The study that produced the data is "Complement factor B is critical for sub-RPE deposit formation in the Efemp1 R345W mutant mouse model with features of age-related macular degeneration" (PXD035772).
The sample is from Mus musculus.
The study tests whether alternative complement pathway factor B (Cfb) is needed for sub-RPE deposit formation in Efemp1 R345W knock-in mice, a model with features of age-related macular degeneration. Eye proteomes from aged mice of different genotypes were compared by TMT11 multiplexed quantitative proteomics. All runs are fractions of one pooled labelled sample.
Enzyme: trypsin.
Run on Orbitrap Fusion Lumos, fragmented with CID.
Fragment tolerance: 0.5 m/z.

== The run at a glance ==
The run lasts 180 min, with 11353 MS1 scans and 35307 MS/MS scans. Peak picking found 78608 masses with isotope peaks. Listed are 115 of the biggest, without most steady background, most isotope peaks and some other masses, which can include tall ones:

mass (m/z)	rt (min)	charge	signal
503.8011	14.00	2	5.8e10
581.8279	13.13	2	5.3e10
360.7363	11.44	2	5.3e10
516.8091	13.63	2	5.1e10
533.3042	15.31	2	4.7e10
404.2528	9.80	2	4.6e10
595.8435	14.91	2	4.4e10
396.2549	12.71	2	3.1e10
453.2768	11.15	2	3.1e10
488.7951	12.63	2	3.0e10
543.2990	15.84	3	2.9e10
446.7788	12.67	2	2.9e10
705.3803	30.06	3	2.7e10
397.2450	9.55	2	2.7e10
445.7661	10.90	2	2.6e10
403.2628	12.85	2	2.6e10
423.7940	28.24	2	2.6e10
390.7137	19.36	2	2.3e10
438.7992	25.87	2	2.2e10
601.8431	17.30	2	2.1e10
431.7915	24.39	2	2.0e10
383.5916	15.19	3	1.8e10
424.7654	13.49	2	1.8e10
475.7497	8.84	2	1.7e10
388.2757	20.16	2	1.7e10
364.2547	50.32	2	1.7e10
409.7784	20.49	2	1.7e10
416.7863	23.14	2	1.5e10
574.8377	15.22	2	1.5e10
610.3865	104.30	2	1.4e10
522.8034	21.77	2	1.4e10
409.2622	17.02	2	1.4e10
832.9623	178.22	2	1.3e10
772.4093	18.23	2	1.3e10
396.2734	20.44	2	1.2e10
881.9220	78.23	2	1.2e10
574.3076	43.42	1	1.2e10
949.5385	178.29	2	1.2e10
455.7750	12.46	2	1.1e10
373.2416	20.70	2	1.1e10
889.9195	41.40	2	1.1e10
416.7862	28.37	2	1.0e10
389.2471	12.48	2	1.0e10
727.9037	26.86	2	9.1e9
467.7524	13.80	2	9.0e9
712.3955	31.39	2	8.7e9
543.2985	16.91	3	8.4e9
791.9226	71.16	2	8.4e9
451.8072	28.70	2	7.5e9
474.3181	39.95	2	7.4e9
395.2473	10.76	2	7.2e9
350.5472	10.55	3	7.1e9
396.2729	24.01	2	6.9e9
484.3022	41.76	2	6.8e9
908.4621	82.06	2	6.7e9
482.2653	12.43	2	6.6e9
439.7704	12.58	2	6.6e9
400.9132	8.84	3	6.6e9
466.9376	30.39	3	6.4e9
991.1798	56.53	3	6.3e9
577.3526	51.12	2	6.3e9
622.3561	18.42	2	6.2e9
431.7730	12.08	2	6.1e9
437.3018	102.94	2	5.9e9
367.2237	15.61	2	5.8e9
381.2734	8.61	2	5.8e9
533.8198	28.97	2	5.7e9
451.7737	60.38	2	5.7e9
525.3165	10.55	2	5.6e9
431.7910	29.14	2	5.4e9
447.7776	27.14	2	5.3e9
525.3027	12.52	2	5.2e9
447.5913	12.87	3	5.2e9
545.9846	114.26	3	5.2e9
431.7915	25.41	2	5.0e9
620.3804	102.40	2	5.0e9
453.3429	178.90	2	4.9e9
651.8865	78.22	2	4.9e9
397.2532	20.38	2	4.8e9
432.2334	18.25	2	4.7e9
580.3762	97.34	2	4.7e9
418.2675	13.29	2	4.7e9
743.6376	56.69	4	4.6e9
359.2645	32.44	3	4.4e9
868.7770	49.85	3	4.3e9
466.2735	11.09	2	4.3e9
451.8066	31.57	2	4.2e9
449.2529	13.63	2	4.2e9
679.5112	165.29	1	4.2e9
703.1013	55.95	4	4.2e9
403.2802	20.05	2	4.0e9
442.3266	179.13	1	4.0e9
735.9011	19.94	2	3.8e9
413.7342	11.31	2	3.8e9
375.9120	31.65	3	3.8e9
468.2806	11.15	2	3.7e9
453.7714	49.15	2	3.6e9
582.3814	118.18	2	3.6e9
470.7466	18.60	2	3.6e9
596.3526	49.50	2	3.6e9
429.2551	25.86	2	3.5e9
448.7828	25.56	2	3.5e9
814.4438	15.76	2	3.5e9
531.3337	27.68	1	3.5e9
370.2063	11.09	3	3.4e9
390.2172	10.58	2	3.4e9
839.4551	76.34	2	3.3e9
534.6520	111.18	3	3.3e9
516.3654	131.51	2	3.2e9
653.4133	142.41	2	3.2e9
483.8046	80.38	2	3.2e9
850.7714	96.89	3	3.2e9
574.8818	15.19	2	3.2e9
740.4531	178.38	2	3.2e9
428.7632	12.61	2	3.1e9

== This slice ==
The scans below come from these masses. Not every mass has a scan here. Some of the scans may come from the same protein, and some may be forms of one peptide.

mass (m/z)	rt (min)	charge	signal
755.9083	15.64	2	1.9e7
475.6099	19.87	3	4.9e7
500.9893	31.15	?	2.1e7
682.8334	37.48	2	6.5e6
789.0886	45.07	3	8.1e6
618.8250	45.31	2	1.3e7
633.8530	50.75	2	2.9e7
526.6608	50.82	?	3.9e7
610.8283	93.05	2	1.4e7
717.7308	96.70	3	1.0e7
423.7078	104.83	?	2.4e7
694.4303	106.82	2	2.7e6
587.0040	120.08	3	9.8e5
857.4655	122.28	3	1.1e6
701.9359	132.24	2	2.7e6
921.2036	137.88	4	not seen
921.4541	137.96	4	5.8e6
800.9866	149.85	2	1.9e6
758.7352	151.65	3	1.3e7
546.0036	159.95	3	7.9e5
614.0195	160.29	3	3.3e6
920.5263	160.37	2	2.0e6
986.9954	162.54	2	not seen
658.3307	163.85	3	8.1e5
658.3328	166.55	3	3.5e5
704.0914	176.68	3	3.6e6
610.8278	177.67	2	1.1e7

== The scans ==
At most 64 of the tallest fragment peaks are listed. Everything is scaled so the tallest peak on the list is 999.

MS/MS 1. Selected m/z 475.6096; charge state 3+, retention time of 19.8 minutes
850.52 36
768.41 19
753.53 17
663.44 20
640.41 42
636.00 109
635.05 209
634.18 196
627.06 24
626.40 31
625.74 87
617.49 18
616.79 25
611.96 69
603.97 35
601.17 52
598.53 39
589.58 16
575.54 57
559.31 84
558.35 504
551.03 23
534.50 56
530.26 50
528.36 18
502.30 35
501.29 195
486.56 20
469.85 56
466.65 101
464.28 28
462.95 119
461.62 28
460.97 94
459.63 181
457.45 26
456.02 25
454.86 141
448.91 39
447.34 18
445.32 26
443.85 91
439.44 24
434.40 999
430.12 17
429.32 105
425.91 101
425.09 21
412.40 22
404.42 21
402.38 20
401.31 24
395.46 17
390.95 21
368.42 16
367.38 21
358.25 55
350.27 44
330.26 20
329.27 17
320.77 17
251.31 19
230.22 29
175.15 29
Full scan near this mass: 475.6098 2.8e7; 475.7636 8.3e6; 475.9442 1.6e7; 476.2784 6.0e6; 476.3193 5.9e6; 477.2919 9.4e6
Identified fragments: 175.15 = y1; 404.42 = y3; 501.29 = y4; 434.40 = y7^2; 534.50 = y9^2; 358.25 = b1; 429.32 = b2; 558.35 = b3; 462.95 = b6^2; 575.54 = b8^2; 625.74 = b9^2; 401.31 = a2; 530.26 = a3; 502.30 = y4+i; 559.31 = b3+i
Best hit: [+229.1629]-QAEPLRPQTR
Confidence: near certain
Next best: none close
Source protein: Ankyrin-3 (Ank3, G5E8K5)

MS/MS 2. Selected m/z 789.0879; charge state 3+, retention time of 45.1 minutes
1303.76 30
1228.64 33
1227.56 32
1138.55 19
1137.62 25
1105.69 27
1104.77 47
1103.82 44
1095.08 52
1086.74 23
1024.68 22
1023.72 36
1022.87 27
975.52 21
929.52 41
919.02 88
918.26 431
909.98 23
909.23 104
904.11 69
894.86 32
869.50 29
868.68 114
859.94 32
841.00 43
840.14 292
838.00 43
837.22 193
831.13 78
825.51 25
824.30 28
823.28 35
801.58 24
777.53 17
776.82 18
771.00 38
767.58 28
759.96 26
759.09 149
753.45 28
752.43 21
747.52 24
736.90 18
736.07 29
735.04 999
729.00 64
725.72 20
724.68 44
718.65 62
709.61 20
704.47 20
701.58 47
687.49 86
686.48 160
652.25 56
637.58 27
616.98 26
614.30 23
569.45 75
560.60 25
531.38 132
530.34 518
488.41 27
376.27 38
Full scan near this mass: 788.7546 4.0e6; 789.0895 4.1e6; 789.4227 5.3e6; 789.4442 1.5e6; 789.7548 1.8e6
Identified fragments: 868.68 = y15^2; 918.26 = y16^2; 975.52 = y17^2; 1095.08 = b18^2; 909.23 = y16-18^2; 530.34 = y14^3 or y8^2
Best hit: [+229.1629]-ALDVFGTGASREFHNFIPR at M+2
Confidence: long shot
Next best: none close
Source protein: Transmembrane protein 135 (Tmem135, Q9CYV5), if the peptide is right

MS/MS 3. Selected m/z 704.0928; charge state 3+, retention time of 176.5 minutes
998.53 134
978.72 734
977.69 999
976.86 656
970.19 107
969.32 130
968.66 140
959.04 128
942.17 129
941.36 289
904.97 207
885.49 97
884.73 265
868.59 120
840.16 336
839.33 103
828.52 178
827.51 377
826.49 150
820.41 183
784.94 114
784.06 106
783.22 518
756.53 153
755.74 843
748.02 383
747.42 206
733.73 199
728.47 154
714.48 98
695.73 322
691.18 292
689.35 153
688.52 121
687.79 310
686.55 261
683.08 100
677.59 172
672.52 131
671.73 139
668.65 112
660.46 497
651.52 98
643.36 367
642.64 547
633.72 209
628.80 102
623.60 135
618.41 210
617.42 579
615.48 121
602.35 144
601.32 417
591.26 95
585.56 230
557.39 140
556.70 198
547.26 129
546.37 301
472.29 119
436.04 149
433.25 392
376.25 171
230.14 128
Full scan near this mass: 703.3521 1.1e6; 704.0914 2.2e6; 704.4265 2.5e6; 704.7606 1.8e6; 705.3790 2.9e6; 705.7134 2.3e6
Identified fragments: 376.25 = y1; 433.25 = y2; 546.37 = y3; 617.42 = y4; 827.51 = y6; 998.53 = y8; 755.74 = y12^2; 884.73 = y14^2; 472.29 = b2; 601.32 = b3; 714.48 = b4; 585.56 = b8^2; 642.64 = b9^2; 691.18 = b10^2; 747.42 = b11^2; 783.22 = b12^2; 547.26 = y3+i; 602.35 = b3+i; 618.41 = y4+i; 828.52 = y6+i
Best hit: [+229.1629]-IEEIRLEGNPIALGK[+229.1629]
Confidence: near certain
Next best: none close
Source protein: Mimecan (Ogn, Q62000)

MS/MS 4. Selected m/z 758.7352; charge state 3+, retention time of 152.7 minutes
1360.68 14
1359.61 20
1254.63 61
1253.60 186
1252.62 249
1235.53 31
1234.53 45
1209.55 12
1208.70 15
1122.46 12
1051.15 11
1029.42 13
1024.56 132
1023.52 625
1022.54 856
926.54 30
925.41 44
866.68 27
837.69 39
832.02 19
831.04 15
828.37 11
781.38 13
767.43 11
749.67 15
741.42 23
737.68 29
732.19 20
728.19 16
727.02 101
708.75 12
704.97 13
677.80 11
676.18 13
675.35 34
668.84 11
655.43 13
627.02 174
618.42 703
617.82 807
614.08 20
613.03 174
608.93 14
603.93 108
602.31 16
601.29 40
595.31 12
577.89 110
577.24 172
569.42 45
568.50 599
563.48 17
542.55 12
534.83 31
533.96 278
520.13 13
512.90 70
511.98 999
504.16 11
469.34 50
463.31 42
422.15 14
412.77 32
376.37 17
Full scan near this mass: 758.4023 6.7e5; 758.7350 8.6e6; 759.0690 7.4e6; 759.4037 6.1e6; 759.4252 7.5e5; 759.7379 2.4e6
Identified fragments: 601.29 = y5; 925.41 = y8; 463.31 = y8^2; 1022.54 = y9; 511.98 = y9^2; 412.77 = b5^2; 469.34 = b6^2; 533.96 = b7^2; 1252.62 = b9; 627.02 = b9^2; 675.35 = b10^2; 837.69 = b13^2; 1234.53 = b9-18; 617.82 = b9-18^2; 577.24 = b8^2 or b3-18; 602.31 = y5+i; 926.54 = y8+i; 1023.52 = y9+i; 1235.53 = b9-18+i; 1253.60 = b9+i
Best hit: [+229.1629]-LDHNDLESVPPNLPESLR
Confidence: near certain
Next best: none close
Source protein: Mimecan (Ogn, Q62000)

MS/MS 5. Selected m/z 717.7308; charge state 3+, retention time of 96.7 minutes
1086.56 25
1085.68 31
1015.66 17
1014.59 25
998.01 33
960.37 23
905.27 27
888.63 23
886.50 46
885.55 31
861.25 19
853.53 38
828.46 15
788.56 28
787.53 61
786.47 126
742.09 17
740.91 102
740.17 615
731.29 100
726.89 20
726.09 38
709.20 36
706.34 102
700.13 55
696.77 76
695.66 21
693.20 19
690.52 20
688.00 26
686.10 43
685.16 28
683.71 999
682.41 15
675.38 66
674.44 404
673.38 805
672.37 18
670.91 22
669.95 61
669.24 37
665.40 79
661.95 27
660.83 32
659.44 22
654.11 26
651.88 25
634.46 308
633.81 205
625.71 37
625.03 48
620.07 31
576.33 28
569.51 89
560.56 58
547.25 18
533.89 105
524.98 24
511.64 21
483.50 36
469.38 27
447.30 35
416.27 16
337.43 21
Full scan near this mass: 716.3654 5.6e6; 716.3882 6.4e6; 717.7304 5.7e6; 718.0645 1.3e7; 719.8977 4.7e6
Identified fragments: 447.30 = y2; 576.33 = y3; 673.38 = y4; 786.47 = y5; 885.55 = y6; 1014.59 = y7; 1085.68 = y8; 828.46 = b6; 533.89 = b8^2; 569.51 = b9^2; 633.81 = b10^2; 683.71 = b11^2; 740.17 = b12^2; 888.63 = b15^2; 731.29 = b12-18^2 or b12-17^2; 674.44 = y4+i; 787.53 = y5+i; 1015.66 = y7+i; 1086.56 = y8+i
Best hit: [+229.1629]-IEANGNHTAEVIPEAK[+229.1629]
Confidence: near certain
Next best: none close
Source protein: Ankyrin-3 (Ank3, G5E8K5)

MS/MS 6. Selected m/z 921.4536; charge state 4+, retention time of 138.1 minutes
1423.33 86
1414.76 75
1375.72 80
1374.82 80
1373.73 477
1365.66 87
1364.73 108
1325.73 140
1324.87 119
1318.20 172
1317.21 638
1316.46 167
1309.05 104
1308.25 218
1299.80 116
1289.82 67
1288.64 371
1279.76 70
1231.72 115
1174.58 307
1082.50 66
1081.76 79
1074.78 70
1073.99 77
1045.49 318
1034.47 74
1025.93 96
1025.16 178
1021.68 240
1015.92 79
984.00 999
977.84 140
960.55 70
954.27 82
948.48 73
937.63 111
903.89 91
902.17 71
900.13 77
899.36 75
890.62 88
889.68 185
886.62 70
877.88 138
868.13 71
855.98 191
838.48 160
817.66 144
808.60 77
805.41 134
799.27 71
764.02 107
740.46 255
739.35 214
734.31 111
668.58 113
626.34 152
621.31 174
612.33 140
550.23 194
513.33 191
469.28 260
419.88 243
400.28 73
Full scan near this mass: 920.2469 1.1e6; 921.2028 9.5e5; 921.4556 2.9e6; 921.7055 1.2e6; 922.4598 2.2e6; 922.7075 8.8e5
Identified fragments: 550.23 = y4; 621.31 = y5; 734.31 = y6; 805.41 = y7; 1034.47 = y9; 886.62 = y16^2; 1025.16 = y18^2; 1081.76 = y19^2; 764.02 = y20^3; 1231.72 = y22^2; 1288.64 = y23^2; 1317.21 = y24^2; 1373.73 = y25^2; 1423.33 = y26^2; 626.34 = b4; 739.35 = b5; 838.48 = b6; 419.88 = b6^2; 937.63 = b7; 1082.50 = b18^2; 1015.92 = y18-18^2; 1279.76 = y23-18^2; 1308.25 = y24-18^2; 1364.73 = y25-18^2
Best hit: [+229.1629]-NNPAIVVIGNN[+0.9840]GQINYDHQNDGATQALASC[+57.0215]QR
Confidence: toss-up
Next best: [+229.1629]-NNPAIVVIGNNGQIN[+0.9840]YDHQNDGATQALASC[+57.0215]QR (long shot); [+229.1629]-NNPAIVVIGNNGQINYDHQN[+0.9840]DGATQALASC[+57.0215]QR (long shot); [+229.1629]-NNPAIVVIGNNGQ[+0.9840]INYDHQNDGATQALASC[+57.0215]QR (long shot)
Source protein: Protein ERGIC-53 (Lman1, Q9D0F3), if the peptide is right

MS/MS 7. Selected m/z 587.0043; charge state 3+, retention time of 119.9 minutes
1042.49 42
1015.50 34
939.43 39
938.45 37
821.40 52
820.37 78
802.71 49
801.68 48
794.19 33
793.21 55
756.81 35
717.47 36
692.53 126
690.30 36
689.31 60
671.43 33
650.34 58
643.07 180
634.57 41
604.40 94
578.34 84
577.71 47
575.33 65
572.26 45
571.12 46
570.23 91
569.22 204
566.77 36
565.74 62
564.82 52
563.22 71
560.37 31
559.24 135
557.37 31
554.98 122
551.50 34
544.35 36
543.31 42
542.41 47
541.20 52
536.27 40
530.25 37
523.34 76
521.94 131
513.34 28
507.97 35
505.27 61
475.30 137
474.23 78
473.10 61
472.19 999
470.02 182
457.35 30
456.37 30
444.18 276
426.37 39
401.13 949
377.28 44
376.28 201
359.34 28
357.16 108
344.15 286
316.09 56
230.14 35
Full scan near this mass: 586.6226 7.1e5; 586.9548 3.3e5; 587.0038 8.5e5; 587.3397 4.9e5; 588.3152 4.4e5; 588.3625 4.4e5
Identified fragments: 376.28 = y1; 475.30 = y2; 604.40 = y3; 717.47 = y4; 671.43 = b4; 1042.49 = b8; 521.94 = b8^2; 578.34 = b9^2; 643.07 = b10^2; 692.53 = b11^2; 569.22 = b9-18^2; 377.28 = y1+i
Best hit: [+229.1629]-ALEQANGELEVK[+229.1629]
Confidence: very likely
Next best: none close
Source protein: Keratin, type I cytoskeletal 19 (Krt19, P19001) (or a close relative)

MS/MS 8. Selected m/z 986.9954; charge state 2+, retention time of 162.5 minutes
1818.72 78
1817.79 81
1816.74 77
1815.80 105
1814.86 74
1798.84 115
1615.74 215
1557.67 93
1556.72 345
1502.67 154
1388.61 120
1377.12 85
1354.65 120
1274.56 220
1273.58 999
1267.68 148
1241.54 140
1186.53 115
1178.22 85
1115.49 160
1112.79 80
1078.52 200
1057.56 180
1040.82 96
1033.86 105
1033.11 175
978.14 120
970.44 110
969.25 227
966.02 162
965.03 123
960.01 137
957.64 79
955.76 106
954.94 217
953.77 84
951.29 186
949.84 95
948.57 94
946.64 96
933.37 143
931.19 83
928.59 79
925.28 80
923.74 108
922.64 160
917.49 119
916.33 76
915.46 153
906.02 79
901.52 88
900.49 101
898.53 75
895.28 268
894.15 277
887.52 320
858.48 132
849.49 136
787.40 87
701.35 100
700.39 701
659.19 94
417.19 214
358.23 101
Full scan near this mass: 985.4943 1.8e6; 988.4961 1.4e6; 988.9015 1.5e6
Identified fragments: 417.19 = y3; 1115.49 = y9; 1186.53 = y10; 1273.58 = y11; 1388.61 = y12; 1502.67 = y13; 1615.74 = y14; 358.23 = b1; 700.39 = b4; 787.40 = b5; 858.48 = b6; 915.46 = b7; 1078.52 = b8; 1241.54 = b9; 1354.65 = b10; 1556.72 = b12; 1798.84 = b14; 898.53 = b7-17; 978.14 = precursor-18^2; 701.35 = b4+i; 916.33 = b7+i; 1274.56 = y11+i; 1557.67 = b12+i
Best hit: [+229.1629]-QLNDSAGYYLSDLER
Confidence: near certain
Next best: none close
Source protein: Guanine nucleotide-binding protein G(t) subunit alpha-1 (Gnat1, P20612)

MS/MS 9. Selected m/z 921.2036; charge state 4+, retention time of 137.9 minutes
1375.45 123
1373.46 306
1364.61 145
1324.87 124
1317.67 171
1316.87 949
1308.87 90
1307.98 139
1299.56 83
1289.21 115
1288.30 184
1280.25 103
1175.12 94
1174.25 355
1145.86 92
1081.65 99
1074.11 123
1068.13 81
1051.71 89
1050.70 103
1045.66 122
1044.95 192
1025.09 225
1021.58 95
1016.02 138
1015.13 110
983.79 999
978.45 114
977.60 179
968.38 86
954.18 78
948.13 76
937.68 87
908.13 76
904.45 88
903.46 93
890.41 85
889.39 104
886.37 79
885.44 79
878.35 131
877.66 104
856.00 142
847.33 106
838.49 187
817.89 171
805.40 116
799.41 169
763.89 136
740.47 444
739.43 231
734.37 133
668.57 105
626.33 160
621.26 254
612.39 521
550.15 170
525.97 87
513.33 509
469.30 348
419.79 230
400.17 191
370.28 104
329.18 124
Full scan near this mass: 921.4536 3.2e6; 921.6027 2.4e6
Identified fragments: 550.15 = y4; 621.26 = y5; 734.37 = y6; 805.40 = y7; 886.37 = y16^2; 968.38 = y17^2; 1025.09 = y18^2; 1081.65 = y19^2; 1174.25 = y21^2; 1288.30 = y23^2; 1316.87 = y24^2; 1373.46 = y25^2; 626.33 = b4; 739.43 = b5; 838.49 = b6; 937.68 = b7; 469.30 = b7^2; 1050.70 = b8; 1324.87 = b23^2; 1375.45 = b24^2; 1280.25 = b22-18^2
Best hit: [+229.1629]-NNPAIVVIGNNGQINYDHQNDGATQALASC[+57.0215]QR
Confidence: near certain
Next best: none close
Source protein: Protein ERGIC-53 (Lman1, Q9D0F3)

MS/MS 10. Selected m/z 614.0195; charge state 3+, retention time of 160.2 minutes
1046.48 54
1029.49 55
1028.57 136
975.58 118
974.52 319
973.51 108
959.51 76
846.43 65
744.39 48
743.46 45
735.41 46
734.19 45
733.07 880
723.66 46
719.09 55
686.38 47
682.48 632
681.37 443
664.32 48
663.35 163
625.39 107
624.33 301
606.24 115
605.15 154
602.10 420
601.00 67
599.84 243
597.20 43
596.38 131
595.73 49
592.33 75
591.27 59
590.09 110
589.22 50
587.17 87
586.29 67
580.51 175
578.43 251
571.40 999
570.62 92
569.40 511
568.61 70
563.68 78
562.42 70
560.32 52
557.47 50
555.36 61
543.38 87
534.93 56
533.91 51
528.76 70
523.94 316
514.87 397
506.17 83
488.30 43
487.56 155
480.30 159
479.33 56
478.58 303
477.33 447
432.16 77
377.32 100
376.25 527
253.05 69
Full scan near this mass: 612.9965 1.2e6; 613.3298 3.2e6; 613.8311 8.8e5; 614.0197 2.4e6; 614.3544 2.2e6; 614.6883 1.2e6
Identified fragments: 376.25 = y1; 477.33 = y2; 624.33 = y3; 681.37 = y4; 562.42 = y8^2; 432.16 = b2; 846.43 = b6; 959.51 = b7; 480.30 = b7^2; 1046.48 = b8; 523.94 = b8^2; 580.51 = b9^2; 682.48 = b11^2; 733.07 = b12^2; 663.35 = y4-18; 1028.57 = b8-18; 514.87 = b8-18^2; 571.40 = b9-18^2; 599.84 = b10-18^2; 377.32 = y1+i; 625.39 = y3+i; 1029.49 = b8-18+i
Best hit: [+229.1629]-TTPTSELSLGFTK[+229.1629]
Confidence: near certain
Next best: none close
Source protein: Macrophage-expressed gene 1 protein (Mpeg1, A1L314)

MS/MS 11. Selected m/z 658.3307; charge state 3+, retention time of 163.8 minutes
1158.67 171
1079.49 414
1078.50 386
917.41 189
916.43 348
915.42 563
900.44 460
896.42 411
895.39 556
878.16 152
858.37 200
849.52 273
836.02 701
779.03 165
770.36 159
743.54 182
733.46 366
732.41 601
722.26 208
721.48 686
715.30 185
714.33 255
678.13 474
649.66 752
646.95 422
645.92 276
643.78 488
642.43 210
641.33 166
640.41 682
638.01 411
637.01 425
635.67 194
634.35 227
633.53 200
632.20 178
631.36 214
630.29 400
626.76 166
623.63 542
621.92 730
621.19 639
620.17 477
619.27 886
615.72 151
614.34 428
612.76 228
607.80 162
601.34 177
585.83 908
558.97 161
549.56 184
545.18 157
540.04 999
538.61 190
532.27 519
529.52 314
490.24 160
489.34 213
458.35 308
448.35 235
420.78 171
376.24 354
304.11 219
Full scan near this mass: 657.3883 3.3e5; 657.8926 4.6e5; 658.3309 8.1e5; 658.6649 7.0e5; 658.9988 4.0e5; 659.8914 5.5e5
Same neutral mass as scan 8, in a different charge state. Shared peaks include that scan's b6, b7 and b8.
Identified fragments: 304.11 = y2; 532.27 = y4; 619.27 = y5; 732.41 = y6; 895.39 = y7; 448.35 = y7^2; 858.37 = b6; 915.42 = b7; 458.35 = b7^2; 1078.50 = b8; 540.04 = b8^2; 621.19 = b9^2; 678.13 = b10^2; 721.48 = b11^2; 779.03 = b12^2; 601.34 = y5-18; 714.33 = y6-18; 620.17 = y5+i; 733.46 = y6+i; 896.42 = y7+i; 916.43 = b7+i
Best hit: [+229.1629]-QLNDSAGYYLSDLER
Confidence: near certain
Next best: none close
Source protein: Guanine nucleotide-binding protein G(t) subunit alpha-1 (Gnat1, P20612)

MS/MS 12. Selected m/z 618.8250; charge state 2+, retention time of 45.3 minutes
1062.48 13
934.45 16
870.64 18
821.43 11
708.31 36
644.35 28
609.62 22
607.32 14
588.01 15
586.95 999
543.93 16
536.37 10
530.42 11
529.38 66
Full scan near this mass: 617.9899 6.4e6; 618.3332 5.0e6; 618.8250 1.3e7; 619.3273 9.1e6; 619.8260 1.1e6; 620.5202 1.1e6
Identified fragments: 529.38 = y4; 644.35 = y5; 708.31 = b4; 821.43 = b5; 934.45 = b6; 1062.48 = b7; 609.62 = precursor-18^2; 530.42 = y4+i
Best hit: [+229.1629]-EM[+15.9949]SDIIQR
Confidence: very likely
Next best: none close
Source protein: Guanine nucleotide-binding protein G(t) subunit alpha-1 (Gnat1, P20612)

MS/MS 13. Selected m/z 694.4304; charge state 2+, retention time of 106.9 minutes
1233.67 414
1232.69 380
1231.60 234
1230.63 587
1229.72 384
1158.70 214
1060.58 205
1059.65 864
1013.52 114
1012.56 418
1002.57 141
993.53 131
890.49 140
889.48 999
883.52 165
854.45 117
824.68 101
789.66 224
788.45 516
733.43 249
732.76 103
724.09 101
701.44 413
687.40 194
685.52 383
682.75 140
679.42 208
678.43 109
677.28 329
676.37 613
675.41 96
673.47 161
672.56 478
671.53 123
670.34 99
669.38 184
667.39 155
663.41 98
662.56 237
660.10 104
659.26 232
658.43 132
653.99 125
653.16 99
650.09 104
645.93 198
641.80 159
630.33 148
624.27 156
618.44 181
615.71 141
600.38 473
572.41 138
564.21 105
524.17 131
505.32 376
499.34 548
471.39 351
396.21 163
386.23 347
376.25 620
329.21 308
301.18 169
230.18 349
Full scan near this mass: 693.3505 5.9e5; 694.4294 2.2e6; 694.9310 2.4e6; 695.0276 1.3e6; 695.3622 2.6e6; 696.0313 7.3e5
Identified fragments: 376.25 = y1; 505.32 = y2; 701.44 = y4; 788.45 = y5; 889.48 = y6; 1002.57 = y7; 1059.65 = y8; 329.21 = b1; 386.23 = b2; 499.34 = b3; 600.38 = b4; 687.40 = b5; 883.52 = b7; 1012.56 = b8; 669.38 = b5-18; 301.18 = a1; 471.39 = a3; 572.41 = a4; 685.52 = precursor-18^2; 670.34 = b5-18+i; 890.49 = y6+i; 1013.52 = b8+i; 1060.58 = y8+i
Best hit: [+229.1629]-VGITSPVEK[+229.1629]
Confidence: near certain
Next best: none close
Source protein: Histone-lysine N-methyltransferase 2D (Kmt2d, Q6PDK2)

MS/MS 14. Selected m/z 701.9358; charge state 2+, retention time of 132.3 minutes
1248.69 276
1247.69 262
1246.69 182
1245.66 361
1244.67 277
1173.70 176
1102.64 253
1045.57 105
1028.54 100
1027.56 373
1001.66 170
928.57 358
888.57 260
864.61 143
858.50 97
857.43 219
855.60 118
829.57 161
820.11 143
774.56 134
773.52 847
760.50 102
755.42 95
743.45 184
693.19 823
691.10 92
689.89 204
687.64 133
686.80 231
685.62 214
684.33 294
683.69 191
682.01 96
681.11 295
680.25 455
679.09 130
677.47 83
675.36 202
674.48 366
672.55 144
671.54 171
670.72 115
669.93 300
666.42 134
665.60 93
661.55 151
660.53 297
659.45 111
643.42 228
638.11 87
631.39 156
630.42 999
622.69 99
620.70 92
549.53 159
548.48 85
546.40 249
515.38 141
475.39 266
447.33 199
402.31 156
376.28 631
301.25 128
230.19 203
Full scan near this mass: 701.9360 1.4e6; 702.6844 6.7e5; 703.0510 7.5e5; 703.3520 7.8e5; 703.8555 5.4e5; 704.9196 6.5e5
Identified fragments: 376.28 = y1; 475.39 = y2; 546.40 = y3; 660.53 = y4; 773.52 = y5; 888.57 = y6; 1001.66 = y7; 1102.64 = y8; 301.25 = b1; 402.31 = b2; 515.38 = b3; 630.42 = b4; 743.45 = b5; 857.43 = b6; 928.57 = b7; 1027.56 = b8; 643.42 = y4-17; 829.57 = a6; 693.19 = precursor-18^2; 631.39 = b4+i; 661.55 = y4+i; 774.56 = y5+i; 858.50 = b6+i; 1028.54 = b8+i
Best hit: [+229.1629]-ATLDLNAVK[+229.1629]
Confidence: near certain
Next best: none close
Source protein: Sister chromatid cohesion protein PDS5 homolog B (Pds5b, Q4VA53)

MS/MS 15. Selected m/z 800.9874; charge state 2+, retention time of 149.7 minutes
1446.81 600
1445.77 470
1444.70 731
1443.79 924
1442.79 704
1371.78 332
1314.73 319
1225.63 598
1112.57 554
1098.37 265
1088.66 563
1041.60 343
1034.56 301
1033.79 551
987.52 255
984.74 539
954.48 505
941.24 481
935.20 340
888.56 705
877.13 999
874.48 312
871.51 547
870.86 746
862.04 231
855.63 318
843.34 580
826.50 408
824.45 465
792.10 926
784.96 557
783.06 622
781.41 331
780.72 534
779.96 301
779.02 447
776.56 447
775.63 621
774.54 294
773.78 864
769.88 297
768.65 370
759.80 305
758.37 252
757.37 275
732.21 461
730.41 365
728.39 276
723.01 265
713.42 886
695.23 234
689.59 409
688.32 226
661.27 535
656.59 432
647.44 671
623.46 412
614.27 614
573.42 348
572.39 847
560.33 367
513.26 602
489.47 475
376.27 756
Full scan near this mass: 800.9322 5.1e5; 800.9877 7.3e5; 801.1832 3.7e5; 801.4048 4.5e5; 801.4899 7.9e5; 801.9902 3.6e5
Identified fragments: 376.27 = y1; 489.47 = y2; 560.33 = y3; 647.44 = y4; 775.63 = y5; 888.56 = y6; 987.52 = y7; 1088.66 = y8; 1314.73 = y10; 513.26 = b3; 614.27 = b4; 713.42 = b5; 826.50 = b6; 954.48 = b7; 1041.60 = b8; 1112.57 = b9; 1225.63 = b10; 757.37 = y5-18; 792.10 = precursor-18^2
Best hit: [+229.1629]-GPETVLQSAIK[+229.1629]
Confidence: near certain
Next best: none close
Source protein: Ubiquitin carboxyl-terminal hydrolase 25 (Usp25, P57080)

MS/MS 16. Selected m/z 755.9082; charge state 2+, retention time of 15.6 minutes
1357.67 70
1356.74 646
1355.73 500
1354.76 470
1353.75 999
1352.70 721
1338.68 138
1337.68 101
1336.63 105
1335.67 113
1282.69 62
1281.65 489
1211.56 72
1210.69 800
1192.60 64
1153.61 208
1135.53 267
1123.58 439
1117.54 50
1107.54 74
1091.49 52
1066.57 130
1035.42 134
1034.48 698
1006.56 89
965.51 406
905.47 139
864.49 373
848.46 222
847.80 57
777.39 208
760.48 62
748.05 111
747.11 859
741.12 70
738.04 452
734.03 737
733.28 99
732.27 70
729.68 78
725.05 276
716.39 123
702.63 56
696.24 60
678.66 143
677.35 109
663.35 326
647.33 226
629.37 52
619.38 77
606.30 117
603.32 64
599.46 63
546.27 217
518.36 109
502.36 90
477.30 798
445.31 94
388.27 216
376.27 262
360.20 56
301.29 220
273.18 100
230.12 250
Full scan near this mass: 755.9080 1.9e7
Identified fragments: 376.27 = y1; 477.30 = y2; 606.30 = y3; 663.35 = y4; 777.39 = y5; 864.49 = y6; 965.51 = y7; 1066.57 = y8; 1123.58 = y9; 1210.69 = y10; 301.29 = b1; 388.27 = b2; 445.31 = b3; 546.27 = b4; 647.33 = b5; 848.46 = b7; 905.47 = b8; 1034.48 = b9; 1135.53 = b10; 760.48 = y5-17; 1192.60 = y10-18; 629.37 = b5-18; 716.39 = b6-18; 1117.54 = b10-18; 273.18 = a1; 360.20 = a2; 518.36 = a4; 619.38 = a5; 1107.54 = a10; 747.11 = precursor-18^2; 1035.42 = b9+i; 1211.56 = y10+i
Best hit: [+229.1629]-ASGTTSNGETK[+229.1629]
Confidence: near certain
Next best: none close
Source protein: Sodium- and chloride-dependent GABA transporter 2 (Slc6a13, P31649)

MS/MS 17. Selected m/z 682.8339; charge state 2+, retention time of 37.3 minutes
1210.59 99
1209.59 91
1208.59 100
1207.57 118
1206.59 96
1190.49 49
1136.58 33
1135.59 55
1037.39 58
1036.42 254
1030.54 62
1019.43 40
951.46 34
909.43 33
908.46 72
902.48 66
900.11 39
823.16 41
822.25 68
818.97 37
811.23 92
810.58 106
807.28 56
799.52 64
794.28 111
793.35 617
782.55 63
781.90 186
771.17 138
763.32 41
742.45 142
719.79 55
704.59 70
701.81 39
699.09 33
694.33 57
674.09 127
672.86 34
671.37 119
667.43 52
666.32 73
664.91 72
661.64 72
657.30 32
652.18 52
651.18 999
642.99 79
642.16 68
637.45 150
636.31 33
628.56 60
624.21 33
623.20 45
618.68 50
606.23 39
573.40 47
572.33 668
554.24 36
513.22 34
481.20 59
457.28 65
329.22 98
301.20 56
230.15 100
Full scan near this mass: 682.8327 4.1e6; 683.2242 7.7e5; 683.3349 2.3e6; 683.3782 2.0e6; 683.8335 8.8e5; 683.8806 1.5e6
Identified fragments: 623.20 = y4; 694.33 = y5; 793.35 = y6; 908.46 = y7; 1036.42 = y8; 329.22 = b1; 457.28 = b2; 572.33 = b3; 671.37 = b4; 742.45 = b5; 902.48 = b6; 1030.54 = b7; 1190.49 = b8; 606.23 = y4-17; 1019.43 = y8-17; 554.24 = b3-18; 301.20 = a1; 674.09 = precursor-18^2; 573.40 = b3+i; 794.28 = y6+i; 909.43 = y7+i; 1037.39 = y8+i
Best hit: [+229.1629]-VQDVAC[+57.0215]QC[+57.0215]R
Confidence: near certain
Next best: none close
Source protein: Stabilin-1 (Stab1, Q8R4Y4)

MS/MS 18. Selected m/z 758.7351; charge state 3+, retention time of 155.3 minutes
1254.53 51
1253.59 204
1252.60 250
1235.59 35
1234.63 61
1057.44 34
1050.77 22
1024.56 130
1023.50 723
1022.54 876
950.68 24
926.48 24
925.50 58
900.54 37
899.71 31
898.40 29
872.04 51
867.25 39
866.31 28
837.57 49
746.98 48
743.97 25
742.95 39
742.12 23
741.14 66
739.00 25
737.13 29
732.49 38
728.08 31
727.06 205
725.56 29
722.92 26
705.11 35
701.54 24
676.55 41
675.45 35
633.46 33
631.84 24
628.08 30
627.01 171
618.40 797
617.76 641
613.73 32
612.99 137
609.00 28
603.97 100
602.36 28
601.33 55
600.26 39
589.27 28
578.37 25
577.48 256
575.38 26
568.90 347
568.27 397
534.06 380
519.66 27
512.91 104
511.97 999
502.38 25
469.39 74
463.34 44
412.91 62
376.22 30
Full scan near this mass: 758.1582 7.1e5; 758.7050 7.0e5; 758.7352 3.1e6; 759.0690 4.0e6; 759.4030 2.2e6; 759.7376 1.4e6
The same precursor as scan 4, but 3 min later. Recurring here: scan 4's b9, b9^2, b10^2, b13^2, y5, y8, y9 and y9^2.
Identified fragments: 601.33 = y5; 925.50 = y8; 1022.54 = y9; 511.97 = y9^2; 534.06 = b7^2; 577.48 = b8^2; 1252.60 = b9; 627.01 = b9^2; 675.45 = b10^2; 837.57 = b13^2; 950.68 = b15^2; 1050.77 = b17^2; 617.76 = b9-18^2; 602.36 = y5+i; 926.48 = y8+i; 1023.50 = y9+i; 1253.59 = b9+i
Best hit: [+229.1629]-LDHNDLESVPPNLPESLR
Confidence: near certain
Next best: none close
Source protein: Mimecan (Ogn, Q62000)

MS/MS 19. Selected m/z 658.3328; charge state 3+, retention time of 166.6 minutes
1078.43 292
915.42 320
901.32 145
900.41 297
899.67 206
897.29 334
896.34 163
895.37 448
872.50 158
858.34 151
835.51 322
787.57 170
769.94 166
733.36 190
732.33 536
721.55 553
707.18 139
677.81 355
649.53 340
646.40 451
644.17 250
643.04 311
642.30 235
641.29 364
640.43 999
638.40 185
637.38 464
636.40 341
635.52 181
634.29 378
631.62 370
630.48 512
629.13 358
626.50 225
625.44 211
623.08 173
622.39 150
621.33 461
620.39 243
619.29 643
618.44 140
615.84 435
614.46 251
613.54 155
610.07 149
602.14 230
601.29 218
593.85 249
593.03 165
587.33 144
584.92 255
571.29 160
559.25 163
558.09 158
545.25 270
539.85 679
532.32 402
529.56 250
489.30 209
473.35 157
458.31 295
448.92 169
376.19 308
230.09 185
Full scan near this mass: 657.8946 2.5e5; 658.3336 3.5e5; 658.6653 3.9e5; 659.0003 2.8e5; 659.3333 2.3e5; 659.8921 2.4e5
The same neutral mass as scan 8, in a different charge state, but 4 min later. The peaks in common include that scan's b6, b7 and b8.
Identified fragments: 532.32 = y4; 619.29 = y5; 732.33 = y6; 895.37 = y7; 558.09 = y9^2; 593.85 = y10^2; 637.38 = y11^2; 858.34 = b6; 915.42 = b7; 458.31 = b7^2; 1078.43 = b8; 539.85 = b8^2; 621.33 = b9^2; 677.81 = b10^2; 721.55 = b11^2; 835.51 = b13^2; 900.41 = b14^2; 601.29 = y5-18; 584.92 = y10-18^2; 769.94 = b12-18^2; 620.39 = y5+i; 733.36 = y6+i; 896.34 = y7+i
Best hit: [+229.1629]-QLNDSAGYYLSDLER
Confidence: near certain
Next best: none close
Source protein: Guanine nucleotide-binding protein G(t) subunit alpha-1 (Gnat1, P20612)

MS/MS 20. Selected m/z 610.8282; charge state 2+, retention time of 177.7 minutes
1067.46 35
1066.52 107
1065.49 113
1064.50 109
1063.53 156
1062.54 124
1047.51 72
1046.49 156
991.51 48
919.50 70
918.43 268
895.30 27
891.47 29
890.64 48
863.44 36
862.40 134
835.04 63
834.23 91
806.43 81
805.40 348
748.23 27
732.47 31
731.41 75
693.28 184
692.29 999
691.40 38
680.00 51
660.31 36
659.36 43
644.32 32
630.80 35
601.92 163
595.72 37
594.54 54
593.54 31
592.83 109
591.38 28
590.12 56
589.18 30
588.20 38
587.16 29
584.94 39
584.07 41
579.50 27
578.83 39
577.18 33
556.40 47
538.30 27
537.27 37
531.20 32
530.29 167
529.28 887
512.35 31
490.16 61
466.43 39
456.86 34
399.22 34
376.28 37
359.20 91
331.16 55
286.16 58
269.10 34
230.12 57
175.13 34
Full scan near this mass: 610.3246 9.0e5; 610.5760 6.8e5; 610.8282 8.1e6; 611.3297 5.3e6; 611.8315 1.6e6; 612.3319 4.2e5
Relative to scan 12, the neutral mass is about 15.99 Da lighter. The peaks in common include scan 12's y4 and y5. Moved by the same mass: that scan's b4 to 692.29, b5 to 805.40, b6 to 918.43, b7 to 1046.49.
Identified fragments: 175.13 = y1; 529.28 = y4; 644.32 = y5; 731.41 = y6; 862.40 = y7; 359.20 = b1; 490.16 = b2; 577.18 = b3; 692.29 = b4; 805.40 = b5; 918.43 = b6; 1046.49 = b7; 286.16 = y2-17; 399.22 = y3-17; 512.35 = y4-17; 331.16 = a1; 601.92 = precursor-18^2; 530.29 = y4+i; 693.28 = b4+i; 732.47 = y6+i; 806.43 = b5+i; 863.44 = y7+i; 919.50 = b6+i; 1047.51 = b7+i
Best hit: [+229.1629]-EMSDIIQR
Confidence: near certain
Next best: none close
Source protein: Guanine nucleotide-binding protein G(t) subunit alpha-1 (Gnat1, P20612)

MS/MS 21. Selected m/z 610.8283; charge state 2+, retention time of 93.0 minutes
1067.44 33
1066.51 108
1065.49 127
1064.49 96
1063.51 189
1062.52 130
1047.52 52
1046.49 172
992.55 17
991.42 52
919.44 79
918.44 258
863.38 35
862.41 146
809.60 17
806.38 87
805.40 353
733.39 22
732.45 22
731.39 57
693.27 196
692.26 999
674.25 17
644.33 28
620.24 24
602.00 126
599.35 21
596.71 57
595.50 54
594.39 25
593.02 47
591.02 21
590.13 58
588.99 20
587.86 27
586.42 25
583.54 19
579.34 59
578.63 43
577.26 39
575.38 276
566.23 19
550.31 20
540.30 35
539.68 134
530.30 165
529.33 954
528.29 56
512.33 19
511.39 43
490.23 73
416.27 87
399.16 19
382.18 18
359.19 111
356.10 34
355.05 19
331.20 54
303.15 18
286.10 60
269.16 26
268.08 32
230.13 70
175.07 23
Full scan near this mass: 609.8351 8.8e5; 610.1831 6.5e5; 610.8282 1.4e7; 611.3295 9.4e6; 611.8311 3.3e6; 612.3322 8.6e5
The same precursor as scan 20, but 85 min earlier. Recurring here: scan 20's b5, b6, b7, y1, y4, y5, y6 and y7.
Identified fragments: 175.07 = y1; 303.15 = y2; 416.27 = y3; 529.33 = y4; 644.33 = y5; 731.39 = y6; 862.41 = y7; 359.19 = b1; 490.23 = b2; 577.26 = b3; 692.26 = b4; 805.40 = b5; 918.44 = b6; 1046.49 = b7; 286.10 = y2-17; 511.39 = y4-18; 674.25 = b4-18; 331.20 = a1; 602.00 = precursor-18^2; 530.30 = y4+i; 693.27 = b4+i; 732.45 = y6+i; 806.38 = b5+i; 863.38 = y7+i; 919.44 = b6+i; 1047.52 = b7+i
Best hit: [+229.1629]-EMSDIIQR
Confidence: near certain
Next best: none close
Source protein: Guanine nucleotide-binding protein G(t) subunit alpha-1 (Gnat1, P20612)

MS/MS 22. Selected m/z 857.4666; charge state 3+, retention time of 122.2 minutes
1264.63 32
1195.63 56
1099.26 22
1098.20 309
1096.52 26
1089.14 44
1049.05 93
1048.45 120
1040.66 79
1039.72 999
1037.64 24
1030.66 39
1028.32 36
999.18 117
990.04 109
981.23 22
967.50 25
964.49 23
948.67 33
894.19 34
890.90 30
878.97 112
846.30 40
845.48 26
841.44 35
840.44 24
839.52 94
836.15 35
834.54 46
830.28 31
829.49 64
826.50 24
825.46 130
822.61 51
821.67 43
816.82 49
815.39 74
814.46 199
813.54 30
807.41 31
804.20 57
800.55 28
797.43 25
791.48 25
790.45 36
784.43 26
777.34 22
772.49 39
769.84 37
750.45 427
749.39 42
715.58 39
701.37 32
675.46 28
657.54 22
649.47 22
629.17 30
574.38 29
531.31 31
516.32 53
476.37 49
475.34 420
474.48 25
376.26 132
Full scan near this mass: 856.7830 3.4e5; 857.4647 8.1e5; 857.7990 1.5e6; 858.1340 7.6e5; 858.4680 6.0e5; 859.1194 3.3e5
Identified fragments: 376.26 = y1; 475.34 = y2; 574.38 = y3; 675.46 = y4; 790.45 = y5; 878.97 = y14^2; 516.32 = b4; 814.46 = b7; 1096.52 = b10; 1195.63 = b11; 834.54 = b15^2; 999.18 = b18^2; 1048.45 = b19^2; 1098.20 = b20^2; 772.49 = y5-18; 797.43 = b7-17; 1264.63 = b12-18; 825.46 = b15-18^2; 990.04 = b18-18^2; 1039.72 = b19-18^2; 476.37 = y2+i; 815.39 = b7+i
Best hit: [+229.1629]-GAGTP[+15.9949]GQPGQVSQQELDTVVK[+229.1629]
Confidence: likely
Next best: none close
Source protein: Protein ERGIC-53 (Lman1, Q9D0F3), if the peptide is right

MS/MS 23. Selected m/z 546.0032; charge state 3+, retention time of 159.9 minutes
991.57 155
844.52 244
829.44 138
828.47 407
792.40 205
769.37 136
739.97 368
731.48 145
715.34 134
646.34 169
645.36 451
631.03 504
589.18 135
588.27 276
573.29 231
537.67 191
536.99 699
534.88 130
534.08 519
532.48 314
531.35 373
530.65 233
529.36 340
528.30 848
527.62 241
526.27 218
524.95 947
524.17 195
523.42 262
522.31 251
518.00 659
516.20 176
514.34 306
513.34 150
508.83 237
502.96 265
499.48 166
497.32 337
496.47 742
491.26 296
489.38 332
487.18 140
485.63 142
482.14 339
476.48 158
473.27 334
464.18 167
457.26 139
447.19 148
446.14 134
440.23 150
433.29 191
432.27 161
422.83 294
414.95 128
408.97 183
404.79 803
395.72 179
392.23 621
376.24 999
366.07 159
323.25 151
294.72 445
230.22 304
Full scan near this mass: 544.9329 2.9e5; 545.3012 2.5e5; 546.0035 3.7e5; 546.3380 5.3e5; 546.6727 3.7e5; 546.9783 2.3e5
Identified fragments: 376.24 = y1; 491.26 = y2; 588.27 = y3; 294.72 = y3^2; 645.36 = y4; 323.25 = y4^2; 792.40 = y5; 731.48 = b4; 844.52 = b5; 422.83 = b5^2; 991.57 = b6; 496.47 = b6^2; 524.95 = b7^2; 573.29 = b8^2; 631.03 = b9^2; 457.26 = a2; 589.18 = y3+i; 646.34 = y4+i
Best hit: [+229.1629]-RVVFIFGPDK[+229.1629]
Confidence: near certain
Next best: none close
Source protein: Peroxiredoxin-6 (Prdx6, O08709)

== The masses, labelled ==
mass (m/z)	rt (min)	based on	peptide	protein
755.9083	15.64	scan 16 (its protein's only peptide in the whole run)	[+229.1629]-ASGTTSNGETK[+229.1629]	Slc6a13 (rests on one peptide)
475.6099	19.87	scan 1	[+229.1629]-QAEPLRPQTR	Ank3
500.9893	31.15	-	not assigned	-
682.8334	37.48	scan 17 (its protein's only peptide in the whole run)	[+229.1629]-VQDVAC[+57.0215]QC[+57.0215]R	Stab1 (rests on one peptide)
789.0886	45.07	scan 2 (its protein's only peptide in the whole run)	[+229.1629]-ALDVFGTGASREFHNFIPR at M+2 (only a guess)	Tmem135, if the peptide is right (rests on one peptide)
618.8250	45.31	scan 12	[+229.1629]-EM[+15.9949]SDIIQR	Gnat1
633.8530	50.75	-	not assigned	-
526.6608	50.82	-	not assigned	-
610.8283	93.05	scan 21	[+229.1629]-EMSDIIQR	Gnat1
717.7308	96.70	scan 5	[+229.1629]-IEANGNHTAEVIPEAK[+229.1629]	Ank3
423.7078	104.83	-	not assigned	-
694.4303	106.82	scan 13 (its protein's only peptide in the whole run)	[+229.1629]-VGITSPVEK[+229.1629]	Kmt2d (rests on one peptide)
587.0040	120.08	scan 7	[+229.1629]-ALEQANGELEVK[+229.1629]	Krt19 (or a close relative)
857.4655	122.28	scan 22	[+229.1629]-GAGTP[+15.9949]GQPGQVSQQELDTVVK[+229.1629] (uncertain)	Lman1, if the peptide is right
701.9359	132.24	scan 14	[+229.1629]-ATLDLNAVK[+229.1629]	Pds5b
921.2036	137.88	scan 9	[+229.1629]-NNPAIVVIGNNGQINYDHQNDGATQALASC[+57.0215]QR	Lman1
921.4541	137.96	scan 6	[+229.1629]-NNPAIVVIGNN[+0.9840]GQINYDHQNDGATQALASC[+57.0215]QR (only a guess)	Lman1, if the peptide is right
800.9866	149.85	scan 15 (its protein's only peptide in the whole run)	[+229.1629]-GPETVLQSAIK[+229.1629]	Usp25 (rests on one peptide)
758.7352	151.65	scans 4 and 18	[+229.1629]-LDHNDLESVPPNLPESLR	Ogn
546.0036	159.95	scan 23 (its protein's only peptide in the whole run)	[+229.1629]-RVVFIFGPDK[+229.1629]	Prdx6 (rests on one peptide)
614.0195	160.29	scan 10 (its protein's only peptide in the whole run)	[+229.1629]-TTPTSELSLGFTK[+229.1629]	Mpeg1 (rests on one peptide)
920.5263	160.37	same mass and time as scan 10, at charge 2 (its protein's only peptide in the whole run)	[+229.1629]-TTPTSELSLGFTK[+229.1629]	Mpeg1 (rests on one peptide)
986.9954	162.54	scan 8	[+229.1629]-QLNDSAGYYLSDLER	Gnat1
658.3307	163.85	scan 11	[+229.1629]-QLNDSAGYYLSDLER	Gnat1
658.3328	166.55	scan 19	[+229.1629]-QLNDSAGYYLSDLER	Gnat1
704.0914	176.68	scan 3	[+229.1629]-IEEIRLEGNPIALGK[+229.1629]	Ogn
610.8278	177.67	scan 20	[+229.1629]-EMSDIIQR	Gnat1

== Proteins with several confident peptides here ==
- Scans 1 and 5: 2 peptides of Ankyrin-3 (Ank3, G5E8K5). These scans cover residues 1708-1717 and 1832-1847 of its 1961 residues.
- Scans 3, 4 and 18: 2 peptides of Mimecan (Ogn, Q62000). These scans cover residues 220-237 and 267-281 of its 298 residues.
- Scans 8, 11, 12, 19, 20 and 21: 2 peptides of Guanine nucleotide-binding protein G(t) subunit alpha-1 (Gnat1, P20612). These scans cover residues 118-125 and 143-157 of its 350 residues.